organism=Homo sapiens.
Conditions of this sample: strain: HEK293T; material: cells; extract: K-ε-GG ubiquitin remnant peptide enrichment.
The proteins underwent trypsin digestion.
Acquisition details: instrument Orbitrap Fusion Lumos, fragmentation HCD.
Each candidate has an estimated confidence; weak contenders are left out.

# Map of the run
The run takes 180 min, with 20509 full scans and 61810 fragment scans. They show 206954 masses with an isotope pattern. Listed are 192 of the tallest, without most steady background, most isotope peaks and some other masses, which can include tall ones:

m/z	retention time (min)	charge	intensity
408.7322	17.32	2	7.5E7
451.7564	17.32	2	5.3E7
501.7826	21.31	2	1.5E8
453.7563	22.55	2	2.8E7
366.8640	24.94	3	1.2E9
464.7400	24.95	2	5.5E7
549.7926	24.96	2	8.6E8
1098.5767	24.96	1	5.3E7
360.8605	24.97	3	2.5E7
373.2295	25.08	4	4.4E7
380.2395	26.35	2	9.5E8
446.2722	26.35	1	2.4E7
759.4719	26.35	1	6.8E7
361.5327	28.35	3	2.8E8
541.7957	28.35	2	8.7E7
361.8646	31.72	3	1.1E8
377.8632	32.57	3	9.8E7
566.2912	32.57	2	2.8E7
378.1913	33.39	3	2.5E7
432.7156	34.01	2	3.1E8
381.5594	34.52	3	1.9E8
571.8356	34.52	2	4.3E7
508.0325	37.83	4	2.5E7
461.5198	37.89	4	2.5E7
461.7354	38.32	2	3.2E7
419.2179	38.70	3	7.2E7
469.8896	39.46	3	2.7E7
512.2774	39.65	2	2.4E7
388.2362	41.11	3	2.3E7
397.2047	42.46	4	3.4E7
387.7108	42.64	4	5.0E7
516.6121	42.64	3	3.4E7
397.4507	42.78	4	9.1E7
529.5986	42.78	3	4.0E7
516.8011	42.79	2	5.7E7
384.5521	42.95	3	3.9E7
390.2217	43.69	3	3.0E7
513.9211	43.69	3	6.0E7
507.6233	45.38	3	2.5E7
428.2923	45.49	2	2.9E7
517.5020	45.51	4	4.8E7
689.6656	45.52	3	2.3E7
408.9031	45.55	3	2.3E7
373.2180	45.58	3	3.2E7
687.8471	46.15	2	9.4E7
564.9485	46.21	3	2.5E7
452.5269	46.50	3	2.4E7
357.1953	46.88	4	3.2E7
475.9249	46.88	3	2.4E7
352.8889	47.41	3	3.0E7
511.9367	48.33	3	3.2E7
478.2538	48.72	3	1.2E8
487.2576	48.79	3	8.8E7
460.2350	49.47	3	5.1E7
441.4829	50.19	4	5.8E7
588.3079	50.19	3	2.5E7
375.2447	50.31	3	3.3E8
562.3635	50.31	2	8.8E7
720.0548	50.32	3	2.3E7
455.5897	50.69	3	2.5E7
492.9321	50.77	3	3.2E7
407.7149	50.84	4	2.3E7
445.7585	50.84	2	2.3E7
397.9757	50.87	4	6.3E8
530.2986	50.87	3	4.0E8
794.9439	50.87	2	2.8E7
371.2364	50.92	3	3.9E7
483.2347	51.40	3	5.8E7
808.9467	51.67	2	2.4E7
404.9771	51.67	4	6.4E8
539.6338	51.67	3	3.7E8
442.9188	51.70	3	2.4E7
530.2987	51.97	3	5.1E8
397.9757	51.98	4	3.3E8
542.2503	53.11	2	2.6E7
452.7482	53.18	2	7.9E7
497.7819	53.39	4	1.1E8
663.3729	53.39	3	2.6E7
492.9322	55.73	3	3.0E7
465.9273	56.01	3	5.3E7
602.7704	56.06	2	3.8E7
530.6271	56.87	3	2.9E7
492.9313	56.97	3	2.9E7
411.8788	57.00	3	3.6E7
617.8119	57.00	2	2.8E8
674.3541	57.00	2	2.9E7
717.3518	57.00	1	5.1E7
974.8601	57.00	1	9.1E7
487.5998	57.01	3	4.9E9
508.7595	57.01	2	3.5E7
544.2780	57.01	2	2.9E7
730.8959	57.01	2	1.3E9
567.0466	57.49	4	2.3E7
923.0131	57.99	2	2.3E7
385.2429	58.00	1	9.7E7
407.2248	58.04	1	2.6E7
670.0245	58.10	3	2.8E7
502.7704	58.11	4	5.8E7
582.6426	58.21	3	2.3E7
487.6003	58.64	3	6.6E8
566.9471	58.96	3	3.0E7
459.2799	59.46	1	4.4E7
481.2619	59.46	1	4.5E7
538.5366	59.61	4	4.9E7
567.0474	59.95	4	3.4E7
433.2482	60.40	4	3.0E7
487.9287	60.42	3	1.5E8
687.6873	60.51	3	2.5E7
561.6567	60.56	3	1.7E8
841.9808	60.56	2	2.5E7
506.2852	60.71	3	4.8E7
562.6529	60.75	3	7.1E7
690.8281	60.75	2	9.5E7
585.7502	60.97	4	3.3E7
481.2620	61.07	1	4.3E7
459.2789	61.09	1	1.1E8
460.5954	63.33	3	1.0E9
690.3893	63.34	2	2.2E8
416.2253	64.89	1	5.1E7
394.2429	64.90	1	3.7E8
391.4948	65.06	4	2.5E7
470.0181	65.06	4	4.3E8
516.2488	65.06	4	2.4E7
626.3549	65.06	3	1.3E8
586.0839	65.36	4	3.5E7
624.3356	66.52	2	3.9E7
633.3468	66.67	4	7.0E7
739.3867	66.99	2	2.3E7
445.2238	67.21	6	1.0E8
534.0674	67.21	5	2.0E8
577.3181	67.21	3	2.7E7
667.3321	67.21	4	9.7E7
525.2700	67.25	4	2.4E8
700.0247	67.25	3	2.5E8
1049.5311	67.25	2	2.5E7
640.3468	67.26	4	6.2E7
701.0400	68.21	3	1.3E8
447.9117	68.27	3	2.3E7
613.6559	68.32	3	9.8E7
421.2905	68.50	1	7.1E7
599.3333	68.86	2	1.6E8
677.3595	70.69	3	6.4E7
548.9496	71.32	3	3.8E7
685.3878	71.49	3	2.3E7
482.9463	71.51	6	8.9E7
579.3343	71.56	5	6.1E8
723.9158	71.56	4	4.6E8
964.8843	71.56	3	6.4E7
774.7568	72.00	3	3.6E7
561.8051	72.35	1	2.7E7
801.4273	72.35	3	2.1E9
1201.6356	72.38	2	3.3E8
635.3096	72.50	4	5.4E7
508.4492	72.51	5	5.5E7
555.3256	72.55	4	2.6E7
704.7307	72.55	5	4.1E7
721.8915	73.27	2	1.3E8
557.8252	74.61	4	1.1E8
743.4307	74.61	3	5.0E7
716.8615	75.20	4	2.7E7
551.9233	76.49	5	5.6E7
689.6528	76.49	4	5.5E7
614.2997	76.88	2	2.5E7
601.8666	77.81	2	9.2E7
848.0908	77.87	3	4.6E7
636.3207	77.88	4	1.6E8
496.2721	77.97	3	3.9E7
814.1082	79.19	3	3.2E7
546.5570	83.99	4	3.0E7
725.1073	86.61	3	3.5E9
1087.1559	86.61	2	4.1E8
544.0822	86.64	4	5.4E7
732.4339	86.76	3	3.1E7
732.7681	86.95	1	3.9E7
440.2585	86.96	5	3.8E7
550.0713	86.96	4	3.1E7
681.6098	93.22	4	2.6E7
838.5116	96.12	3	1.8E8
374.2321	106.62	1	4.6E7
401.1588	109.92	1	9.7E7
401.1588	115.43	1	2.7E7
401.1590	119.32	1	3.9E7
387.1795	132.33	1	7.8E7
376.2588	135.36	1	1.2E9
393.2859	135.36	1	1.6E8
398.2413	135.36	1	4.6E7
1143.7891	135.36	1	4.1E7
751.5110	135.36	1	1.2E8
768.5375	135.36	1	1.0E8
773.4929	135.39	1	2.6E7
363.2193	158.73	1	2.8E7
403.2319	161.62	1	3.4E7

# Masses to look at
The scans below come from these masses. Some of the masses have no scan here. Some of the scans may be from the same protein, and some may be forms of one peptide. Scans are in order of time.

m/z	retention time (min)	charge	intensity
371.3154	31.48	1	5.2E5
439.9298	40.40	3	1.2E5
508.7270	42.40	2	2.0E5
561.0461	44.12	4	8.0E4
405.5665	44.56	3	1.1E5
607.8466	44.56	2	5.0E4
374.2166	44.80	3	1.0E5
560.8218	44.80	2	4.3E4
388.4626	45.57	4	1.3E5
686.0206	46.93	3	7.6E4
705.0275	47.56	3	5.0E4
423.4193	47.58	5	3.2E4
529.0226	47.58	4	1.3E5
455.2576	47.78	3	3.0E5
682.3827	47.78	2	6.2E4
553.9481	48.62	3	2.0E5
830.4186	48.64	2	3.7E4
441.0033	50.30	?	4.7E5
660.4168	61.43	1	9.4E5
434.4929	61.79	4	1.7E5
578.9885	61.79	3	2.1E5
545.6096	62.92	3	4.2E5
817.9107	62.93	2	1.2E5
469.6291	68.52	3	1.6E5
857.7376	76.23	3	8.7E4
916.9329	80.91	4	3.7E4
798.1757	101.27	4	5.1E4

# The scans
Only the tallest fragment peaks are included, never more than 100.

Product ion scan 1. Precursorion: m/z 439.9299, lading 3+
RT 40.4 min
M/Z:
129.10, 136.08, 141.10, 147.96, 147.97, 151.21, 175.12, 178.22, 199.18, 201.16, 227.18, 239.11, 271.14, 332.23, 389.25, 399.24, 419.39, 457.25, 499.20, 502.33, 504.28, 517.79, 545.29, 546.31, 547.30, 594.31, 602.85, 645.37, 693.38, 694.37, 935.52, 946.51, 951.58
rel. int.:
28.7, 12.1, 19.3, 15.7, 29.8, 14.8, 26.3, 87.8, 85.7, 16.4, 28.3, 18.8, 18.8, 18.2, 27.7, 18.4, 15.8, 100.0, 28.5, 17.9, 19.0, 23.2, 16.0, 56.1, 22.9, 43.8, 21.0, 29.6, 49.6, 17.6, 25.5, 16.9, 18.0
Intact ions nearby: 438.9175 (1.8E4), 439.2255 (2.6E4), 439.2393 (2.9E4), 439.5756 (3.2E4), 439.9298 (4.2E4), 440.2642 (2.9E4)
Likeliest peptide: IIGVK[GG]VHPGQR
Posterior probability: 99%
What each peak is: y1 at 175.12; a2 at 199.18; b2 at 227.18; int(GVK[GG]) at 399.24; y4 at 457.25; y8^2+ at 517.79; y9^2+ at 546.31; y5 at 594.31; y10^2+ at 602.85; y6 at 693.38; y7 at 935.52

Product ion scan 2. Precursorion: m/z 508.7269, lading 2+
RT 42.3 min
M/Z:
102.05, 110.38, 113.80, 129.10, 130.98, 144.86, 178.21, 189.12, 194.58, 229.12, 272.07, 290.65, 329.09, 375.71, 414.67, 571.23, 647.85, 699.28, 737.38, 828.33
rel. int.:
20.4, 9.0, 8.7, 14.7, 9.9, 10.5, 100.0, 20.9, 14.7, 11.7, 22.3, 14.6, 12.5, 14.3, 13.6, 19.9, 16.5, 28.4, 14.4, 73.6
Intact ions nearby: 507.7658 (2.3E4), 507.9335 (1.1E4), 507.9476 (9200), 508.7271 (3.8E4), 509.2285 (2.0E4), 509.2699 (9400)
Likeliest peptide: none found

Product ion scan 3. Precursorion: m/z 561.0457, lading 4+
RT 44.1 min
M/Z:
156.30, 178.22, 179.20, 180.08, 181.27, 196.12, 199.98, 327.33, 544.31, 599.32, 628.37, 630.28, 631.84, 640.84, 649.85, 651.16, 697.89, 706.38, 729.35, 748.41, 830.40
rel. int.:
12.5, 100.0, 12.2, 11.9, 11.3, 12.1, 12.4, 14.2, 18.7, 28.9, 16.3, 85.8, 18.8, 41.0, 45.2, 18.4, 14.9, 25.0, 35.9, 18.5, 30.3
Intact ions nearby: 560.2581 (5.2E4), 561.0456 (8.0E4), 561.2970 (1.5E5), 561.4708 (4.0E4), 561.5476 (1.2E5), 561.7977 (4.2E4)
Likeliest peptide: K[GG]GTKHLSPYATLTVGDSSHK
Posterior probability: 60%
Lower-ranked matches: KGTK[GG]HLSPYATLTVGDSSHK 30%
The site of the modification is ambiguous.
What each peak is for the leading candidate: b10^2+ at 599.32; y6 at 630.28; b11-H2O^2+ at 640.84; b11^2+ at 649.85; b12-NH3^2+ at 697.89; b12^2+ at 706.38; y7 at 729.35; y8 at 830.40

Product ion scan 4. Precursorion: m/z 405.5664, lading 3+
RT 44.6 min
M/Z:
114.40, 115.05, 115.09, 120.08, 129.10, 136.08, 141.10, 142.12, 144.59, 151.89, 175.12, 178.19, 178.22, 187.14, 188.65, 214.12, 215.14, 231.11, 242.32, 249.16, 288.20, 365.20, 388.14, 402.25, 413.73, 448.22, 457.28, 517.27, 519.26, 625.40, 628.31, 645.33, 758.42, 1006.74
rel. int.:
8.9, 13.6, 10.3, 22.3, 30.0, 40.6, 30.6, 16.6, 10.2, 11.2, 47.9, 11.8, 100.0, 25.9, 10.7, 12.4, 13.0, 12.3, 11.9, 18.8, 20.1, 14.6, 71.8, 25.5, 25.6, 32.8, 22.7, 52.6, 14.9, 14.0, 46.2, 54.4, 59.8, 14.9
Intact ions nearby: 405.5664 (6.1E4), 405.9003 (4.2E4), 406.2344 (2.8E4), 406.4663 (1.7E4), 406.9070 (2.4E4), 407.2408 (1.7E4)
Likeliest peptide: LTK[GG]LQDNLR
Posterior probability: 99%
What each peak is: y1 at 175.12; a2 at 187.14; b2 at 215.14; y2 at 288.20; y3 at 402.25; b3 at 457.28; y4 at 517.27; y5-NH3 at 628.31; y5 at 645.33; y6 at 758.42

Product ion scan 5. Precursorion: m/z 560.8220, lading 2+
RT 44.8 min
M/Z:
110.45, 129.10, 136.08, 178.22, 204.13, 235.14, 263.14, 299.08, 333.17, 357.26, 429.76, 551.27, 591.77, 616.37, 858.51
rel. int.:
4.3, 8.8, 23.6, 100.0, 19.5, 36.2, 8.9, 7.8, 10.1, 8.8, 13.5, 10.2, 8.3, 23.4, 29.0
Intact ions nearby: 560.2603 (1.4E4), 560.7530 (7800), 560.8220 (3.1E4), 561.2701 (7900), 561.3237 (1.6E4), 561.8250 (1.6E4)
Likeliest peptide: YVK[GG]GLIEGK
Posterior probability: 99%
What each peak is: y1-H2O at 129.10; immonium Y at 136.08; y2 at 204.13; a2 at 235.14; b2 at 263.14; y3 at 333.17; y7^2+ at 429.76; y6 at 616.37; y7 at 858.51

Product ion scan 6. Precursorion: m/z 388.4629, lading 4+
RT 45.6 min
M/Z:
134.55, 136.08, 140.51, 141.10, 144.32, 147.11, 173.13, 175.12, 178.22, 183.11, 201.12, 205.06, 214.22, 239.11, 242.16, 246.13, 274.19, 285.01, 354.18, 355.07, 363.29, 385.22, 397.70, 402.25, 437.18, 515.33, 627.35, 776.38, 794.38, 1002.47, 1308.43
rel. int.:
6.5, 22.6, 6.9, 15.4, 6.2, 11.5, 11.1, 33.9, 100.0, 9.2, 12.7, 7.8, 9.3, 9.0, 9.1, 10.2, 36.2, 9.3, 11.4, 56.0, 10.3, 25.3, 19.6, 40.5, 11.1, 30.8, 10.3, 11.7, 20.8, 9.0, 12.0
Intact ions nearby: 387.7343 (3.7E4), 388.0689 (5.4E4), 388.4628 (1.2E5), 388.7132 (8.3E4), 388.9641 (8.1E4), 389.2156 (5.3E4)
Likeliest peptide: K[GG]PHTESLELQVR
Posterior probability: 99%
What each peak is: int(SL-CO) at 173.13; y1 at 175.12; int(SL-H2O) at 183.11; int(SL) at 201.12; int(HT) at 239.11; y2 at 274.19; b5^2+ at 354.18; y3-NH3 at 385.22; b6^2+ at 397.70; y3 at 402.25; y4 at 515.33; y5-NH3 at 627.35; b6-H2O at 776.38; b6 at 794.38

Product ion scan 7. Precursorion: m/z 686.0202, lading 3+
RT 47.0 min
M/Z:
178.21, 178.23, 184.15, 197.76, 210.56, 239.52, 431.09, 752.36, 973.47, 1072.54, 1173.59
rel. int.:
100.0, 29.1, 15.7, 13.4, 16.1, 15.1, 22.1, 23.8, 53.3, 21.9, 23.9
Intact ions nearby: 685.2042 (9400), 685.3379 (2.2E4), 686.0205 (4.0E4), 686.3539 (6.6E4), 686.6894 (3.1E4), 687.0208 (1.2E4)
Likeliest peptide: HLSPYATLTVGDSSHK[GG]TK
Posterior probability: 55%
What each peak is: y8 at 973.47; y9 at 1072.54; y10 at 1173.59

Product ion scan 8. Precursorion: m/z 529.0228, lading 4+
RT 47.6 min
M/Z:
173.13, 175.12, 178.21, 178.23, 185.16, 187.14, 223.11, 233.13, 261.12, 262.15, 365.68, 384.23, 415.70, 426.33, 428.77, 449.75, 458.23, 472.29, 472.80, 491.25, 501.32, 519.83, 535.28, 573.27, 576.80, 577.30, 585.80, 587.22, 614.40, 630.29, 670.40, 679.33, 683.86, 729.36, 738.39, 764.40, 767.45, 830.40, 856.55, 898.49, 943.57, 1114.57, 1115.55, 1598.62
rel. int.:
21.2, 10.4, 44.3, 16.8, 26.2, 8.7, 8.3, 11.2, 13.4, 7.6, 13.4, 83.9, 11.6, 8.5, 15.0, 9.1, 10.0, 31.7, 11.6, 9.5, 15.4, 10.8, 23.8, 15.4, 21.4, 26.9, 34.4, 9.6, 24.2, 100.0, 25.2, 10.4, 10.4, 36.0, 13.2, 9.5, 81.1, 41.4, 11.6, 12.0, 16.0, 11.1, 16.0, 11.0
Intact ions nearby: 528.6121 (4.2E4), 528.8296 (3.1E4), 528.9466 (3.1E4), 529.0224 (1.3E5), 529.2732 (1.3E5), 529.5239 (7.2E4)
Likeliest peptide: GTK[GG]HLSPYATLTVGDSSHK
Posterior probability: 99%
What each peak is: b4-NH3^2+ at 261.12; y8^2+ at 415.70; y4 at 458.23; b8-NH3^2+ at 491.25; b9^2+ at 535.28; y5 at 573.27; b10-H2O^2+ at 576.80; b10-H2O^2+ isotope at 577.30; b10^2+ at 585.80; y6 at 630.29; y13-H2O^2+ at 679.33; b12-H2O^2+ at 683.86; y7 at 729.36; b6 at 738.39; y8 at 830.40; y11 at 1115.55

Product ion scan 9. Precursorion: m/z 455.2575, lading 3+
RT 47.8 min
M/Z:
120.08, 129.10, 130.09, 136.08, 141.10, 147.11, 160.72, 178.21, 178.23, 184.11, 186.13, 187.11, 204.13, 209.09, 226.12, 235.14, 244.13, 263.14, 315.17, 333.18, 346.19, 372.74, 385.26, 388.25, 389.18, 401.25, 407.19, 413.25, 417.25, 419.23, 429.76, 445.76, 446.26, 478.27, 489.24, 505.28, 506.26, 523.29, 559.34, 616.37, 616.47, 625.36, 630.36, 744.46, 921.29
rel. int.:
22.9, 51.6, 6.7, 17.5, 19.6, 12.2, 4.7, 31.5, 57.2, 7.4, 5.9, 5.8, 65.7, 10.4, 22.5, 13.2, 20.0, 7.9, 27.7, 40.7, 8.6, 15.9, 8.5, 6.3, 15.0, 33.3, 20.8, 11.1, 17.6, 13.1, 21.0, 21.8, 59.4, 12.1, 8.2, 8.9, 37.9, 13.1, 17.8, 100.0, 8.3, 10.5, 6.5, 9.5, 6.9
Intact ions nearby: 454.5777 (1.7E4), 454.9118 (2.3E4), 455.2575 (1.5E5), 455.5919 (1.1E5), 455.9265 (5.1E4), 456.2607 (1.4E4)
Against scan 5, this peptide measures about 243.12 Da heavier. The peaks in common include scan 5's y2, y3, y6 and y7^2+. Moved by the same mass: that scan's b2 to 506.26 (b4 here).
Likeliest peptide: DKYVK[GG]GLIEGK
Posterior probability: 99%
What each peak is: y1-H2O at 129.10; y1-NH3 at 130.09; immonium Y at 136.08; y1 at 147.11; y2-H2O at 186.13; y2-NH3 at 187.11; y2 at 204.13; b2-H2O at 226.12; int(YV-CO) at 235.14; b2 at 244.13; int(YV) at 263.14; y3-H2O at 315.17; y3 at 333.18; b3-H2O at 389.18; b3 at 407.19; int(K[GG]GL) at 413.25; y7^2+ at 429.76; y4 at 446.26; a4 at 478.27; b4-NH3 at 489.24; int(YVK[GG]) at 505.28; b4 at 506.26; y5 at 559.34; y6 at 616.37

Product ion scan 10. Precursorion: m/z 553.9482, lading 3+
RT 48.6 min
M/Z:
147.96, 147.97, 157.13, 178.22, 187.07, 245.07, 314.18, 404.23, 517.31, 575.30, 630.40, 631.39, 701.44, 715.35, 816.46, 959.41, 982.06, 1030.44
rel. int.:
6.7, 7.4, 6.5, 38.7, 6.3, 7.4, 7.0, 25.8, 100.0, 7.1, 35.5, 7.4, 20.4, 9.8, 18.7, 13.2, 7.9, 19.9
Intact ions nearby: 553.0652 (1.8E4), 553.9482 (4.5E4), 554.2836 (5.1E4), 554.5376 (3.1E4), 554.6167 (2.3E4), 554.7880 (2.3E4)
Likeliest peptide: AK[GG]TDAGGEDAILQTR
Posterior probability: 90%
What each peak is: b2 at 314.18; y3 at 404.23; y4 at 517.31; y5 at 630.40; y6 at 701.44; y7 at 816.46; b9 at 959.41; b10 at 1030.44

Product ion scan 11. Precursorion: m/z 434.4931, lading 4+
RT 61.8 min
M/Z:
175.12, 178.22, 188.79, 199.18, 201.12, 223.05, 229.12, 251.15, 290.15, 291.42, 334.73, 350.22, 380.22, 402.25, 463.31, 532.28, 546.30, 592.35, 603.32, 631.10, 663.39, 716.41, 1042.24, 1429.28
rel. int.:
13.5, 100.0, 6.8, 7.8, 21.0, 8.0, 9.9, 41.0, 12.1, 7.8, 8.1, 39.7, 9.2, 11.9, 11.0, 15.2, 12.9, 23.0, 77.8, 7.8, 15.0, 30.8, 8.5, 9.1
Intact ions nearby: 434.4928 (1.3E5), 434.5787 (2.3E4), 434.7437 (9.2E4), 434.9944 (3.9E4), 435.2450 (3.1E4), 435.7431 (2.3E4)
Likeliest peptide: IHVLEAQDLIAK[GG]DR
Posterior probability: 99%
What each peak is: y1 at 175.12; int(DL-CO) at 201.12; int(DL) at 229.12; b2 at 251.15; y2 at 290.15; b3 at 350.22; b4 at 463.31; y3 at 532.28; b5 at 592.35; y4 at 603.32; b6 at 663.39; y5 at 716.41

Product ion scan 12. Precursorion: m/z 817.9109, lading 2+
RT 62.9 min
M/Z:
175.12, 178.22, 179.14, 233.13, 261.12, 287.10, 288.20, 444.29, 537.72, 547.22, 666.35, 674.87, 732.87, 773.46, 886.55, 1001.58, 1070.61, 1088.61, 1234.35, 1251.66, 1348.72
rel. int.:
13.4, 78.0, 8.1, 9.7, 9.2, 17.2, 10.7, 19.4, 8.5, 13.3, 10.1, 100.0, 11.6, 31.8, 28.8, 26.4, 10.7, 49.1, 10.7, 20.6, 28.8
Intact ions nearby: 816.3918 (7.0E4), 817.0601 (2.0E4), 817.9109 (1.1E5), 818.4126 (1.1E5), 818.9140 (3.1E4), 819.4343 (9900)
Likeliest peptide: GGGDPYSDLSK[GG]GVLR
Posterior probability: 99%
What each peak is: y1 at 175.12; int(PY-CO) at 233.13; int(PY) at 261.12; b4 at 287.10; y2 at 288.20; y4 at 444.29; b6 at 547.22; y11-NH3^2+ at 666.35; y11^2+ at 674.87; y6 at 773.46; y7 at 886.55; y8 at 1001.58; y9-H2O at 1070.61; y9 at 1088.61; y10 at 1251.66; y11 at 1348.72

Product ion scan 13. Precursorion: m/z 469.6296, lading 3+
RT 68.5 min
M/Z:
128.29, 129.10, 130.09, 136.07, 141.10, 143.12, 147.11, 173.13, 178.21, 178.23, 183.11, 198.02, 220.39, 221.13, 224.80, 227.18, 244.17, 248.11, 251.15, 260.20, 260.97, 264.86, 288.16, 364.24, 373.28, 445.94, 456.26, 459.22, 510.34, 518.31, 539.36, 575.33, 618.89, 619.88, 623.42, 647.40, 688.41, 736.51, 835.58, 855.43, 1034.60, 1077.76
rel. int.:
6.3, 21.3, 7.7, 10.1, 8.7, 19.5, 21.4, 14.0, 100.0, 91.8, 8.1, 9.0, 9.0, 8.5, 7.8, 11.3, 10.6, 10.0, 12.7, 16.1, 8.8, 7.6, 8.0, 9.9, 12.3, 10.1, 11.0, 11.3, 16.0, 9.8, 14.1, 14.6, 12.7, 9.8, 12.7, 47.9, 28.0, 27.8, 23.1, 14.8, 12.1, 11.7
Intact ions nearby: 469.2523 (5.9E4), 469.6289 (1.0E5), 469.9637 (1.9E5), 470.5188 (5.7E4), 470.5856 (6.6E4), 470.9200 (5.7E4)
Likeliest peptide: ISEK[GG]VLLHLLK
Posterior probability: 99%
What each peak is: y1-H2O at 129.10; y1-NH3 at 130.09; y1 at 147.11; a2 at 173.13; b2-H2O at 183.11; y2 at 260.20; int(LLH) at 364.24; y3 at 373.28; int(SEK[GG]) at 459.22; y4 at 510.34; y8^2+ at 539.36; y5 at 623.42; y10^2+ at 647.40; y6 at 736.51; y7 at 835.58; b8 at 1034.60

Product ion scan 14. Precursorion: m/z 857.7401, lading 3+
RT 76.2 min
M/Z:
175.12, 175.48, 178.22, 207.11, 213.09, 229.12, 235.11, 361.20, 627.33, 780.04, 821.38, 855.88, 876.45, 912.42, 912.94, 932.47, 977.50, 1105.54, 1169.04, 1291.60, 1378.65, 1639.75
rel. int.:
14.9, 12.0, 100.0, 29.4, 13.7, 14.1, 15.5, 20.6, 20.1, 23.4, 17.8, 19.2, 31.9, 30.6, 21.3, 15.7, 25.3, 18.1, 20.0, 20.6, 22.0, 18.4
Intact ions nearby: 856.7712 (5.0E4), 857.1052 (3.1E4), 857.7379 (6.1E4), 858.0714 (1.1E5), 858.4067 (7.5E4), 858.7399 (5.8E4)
Likeliest peptide: FSPDSTLLATC[Carbamidomethyl]SADQTC[Carbamidomethyl]K[GG]IWR
Posterior probability: 99%
What each peak is: y1 at 175.12; a2 at 207.11; int(PD) at 213.09; b2 at 235.11; y2 at 361.20; int(PDSTLL) at 627.33; y13^2+ at 855.88; y5 at 876.45; y14^2+ at 912.42; b9 at 932.47; y6 at 977.50; y7 at 1105.54; y19^2+ at 1169.04; y9 at 1291.60; y10 at 1378.65; y12 at 1639.75

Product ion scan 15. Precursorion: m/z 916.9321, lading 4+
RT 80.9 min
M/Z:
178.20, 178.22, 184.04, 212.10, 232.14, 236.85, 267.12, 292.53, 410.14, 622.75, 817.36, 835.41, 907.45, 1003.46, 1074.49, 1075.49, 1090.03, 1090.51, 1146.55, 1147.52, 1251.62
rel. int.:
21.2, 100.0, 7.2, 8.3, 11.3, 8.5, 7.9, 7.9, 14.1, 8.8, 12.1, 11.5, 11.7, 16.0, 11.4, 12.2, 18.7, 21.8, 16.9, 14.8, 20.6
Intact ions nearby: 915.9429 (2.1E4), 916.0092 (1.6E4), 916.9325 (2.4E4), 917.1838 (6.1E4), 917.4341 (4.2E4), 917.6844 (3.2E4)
Likeliest peptide: MYDLNSNNPNPIISYDGVNK[GG]NIASVGFHEDGR
Posterior probability: 90%
What each peak is: y2 at 232.14; a2 at 267.12; b3 at 410.14; y7 at 817.36; y16^2+ at 907.45; y9 at 1003.46; y10 at 1074.49; y10 isotope at 1075.49; y19^2+ at 1090.03; y20^2+ at 1146.55; y22^2+ at 1251.62

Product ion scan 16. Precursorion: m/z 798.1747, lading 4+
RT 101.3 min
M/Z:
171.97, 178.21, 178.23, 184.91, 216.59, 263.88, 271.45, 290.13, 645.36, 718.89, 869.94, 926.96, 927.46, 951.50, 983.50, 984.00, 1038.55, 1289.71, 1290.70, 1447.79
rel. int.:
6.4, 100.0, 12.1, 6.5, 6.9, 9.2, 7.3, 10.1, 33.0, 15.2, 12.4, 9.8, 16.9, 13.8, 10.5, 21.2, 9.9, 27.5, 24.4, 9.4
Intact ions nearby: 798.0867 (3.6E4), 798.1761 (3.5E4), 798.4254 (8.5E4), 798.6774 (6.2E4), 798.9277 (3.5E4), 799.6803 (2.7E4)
Likeliest peptide: LDVGK[GG]VLQASVLDDWFPLQGGQGQVHLR
Posterior probability: 60%
What each peak is: y12^2+ at 645.36; y13^2+ at 718.89; y16^2+ at 926.96; y16^2+ isotope at 927.46; y9 at 951.50; y17^2+ at 983.50; y17^2+ isotope at 984.00; y12 at 1289.71

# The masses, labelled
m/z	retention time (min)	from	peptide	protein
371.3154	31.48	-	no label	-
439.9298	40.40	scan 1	IIGVK[GG]VHPGQR	ESYT1
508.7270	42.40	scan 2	no label	-
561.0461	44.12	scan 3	K[GG]GTKHLSPYATLTVGDSSHK (site uncertain)	ESYT1
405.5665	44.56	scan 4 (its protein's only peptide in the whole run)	LTK[GG]LQDNLR	MED30 (rests on one peptide)
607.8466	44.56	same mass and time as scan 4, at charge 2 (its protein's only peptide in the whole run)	LTK[GG]LQDNLR	MED30 (rests on one peptide)
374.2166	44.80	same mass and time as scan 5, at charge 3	YVK[GG]GLIEGK	ESYT1
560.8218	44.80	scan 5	YVK[GG]GLIEGK	ESYT1
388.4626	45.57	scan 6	K[GG]PHTESLELQVR	ESYT1
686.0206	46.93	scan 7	HLSPYATLTVGDSSHK[GG]TK (uncertain)	ESYT1, if the peptide is right
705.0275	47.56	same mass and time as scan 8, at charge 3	GTK[GG]HLSPYATLTVGDSSHK	ESYT1
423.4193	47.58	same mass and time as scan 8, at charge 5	GTK[GG]HLSPYATLTVGDSSHK	ESYT1
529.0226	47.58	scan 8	GTK[GG]HLSPYATLTVGDSSHK	ESYT1
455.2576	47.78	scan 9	DKYVK[GG]GLIEGK	ESYT1
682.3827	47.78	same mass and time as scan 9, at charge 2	DKYVK[GG]GLIEGK	ESYT1
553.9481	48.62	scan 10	AK[GG]TDAGGEDAILQTR	ATG3
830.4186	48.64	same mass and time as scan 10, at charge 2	AK[GG]TDAGGEDAILQTR	ATG3
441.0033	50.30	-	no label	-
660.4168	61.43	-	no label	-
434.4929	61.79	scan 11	IHVLEAQDLIAK[GG]DR	ESYT1
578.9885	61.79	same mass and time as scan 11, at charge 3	IHVLEAQDLIAK[GG]DR	ESYT1
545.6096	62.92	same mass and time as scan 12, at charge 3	GGGDPYSDLSK[GG]GVLR	CNNM3
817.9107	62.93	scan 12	GGGDPYSDLSK[GG]GVLR	CNNM3
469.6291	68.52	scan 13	ISEK[GG]VLLHLLK	CNNM3
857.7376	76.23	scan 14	FSPDSTLLATC[Carbamidomethyl]SADQTC[Carbamidomethyl]K[GG]IWR	MLST8
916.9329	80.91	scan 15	MYDLNSNNPNPIISYDGVNK[GG]NIASVGFHEDGR	MLST8
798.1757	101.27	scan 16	LDVGK[GG]VLQASVLDDWFPLQGGQGQVHLR (uncertain)	ESYT1, if the peptide is right

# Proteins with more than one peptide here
- Scans 1, 3, 5, 6, 8, 9 and 11: 7 peptides of Extended synaptotagmin-1 (ESYT1, Q9BSJ8). These scans cover residues 193-203, 345-355, 651-664, 814-833 and 855-866 of its 1104 residues. Scans 7 and 16 may belong here too.
- Scans 12 and 13: 2 peptides of Metal transporter CNNM3 (CNNM3, Q8NE01). These scans cover residues 296-310 and 516-526 of its 707 residues.
- Scans 14 and 15: 2 peptides of Target of rapamycin complex subunit LST8 (MLST8, Q9BVC4). These scans cover residues 67-98 and 228-248 of its 326 residues.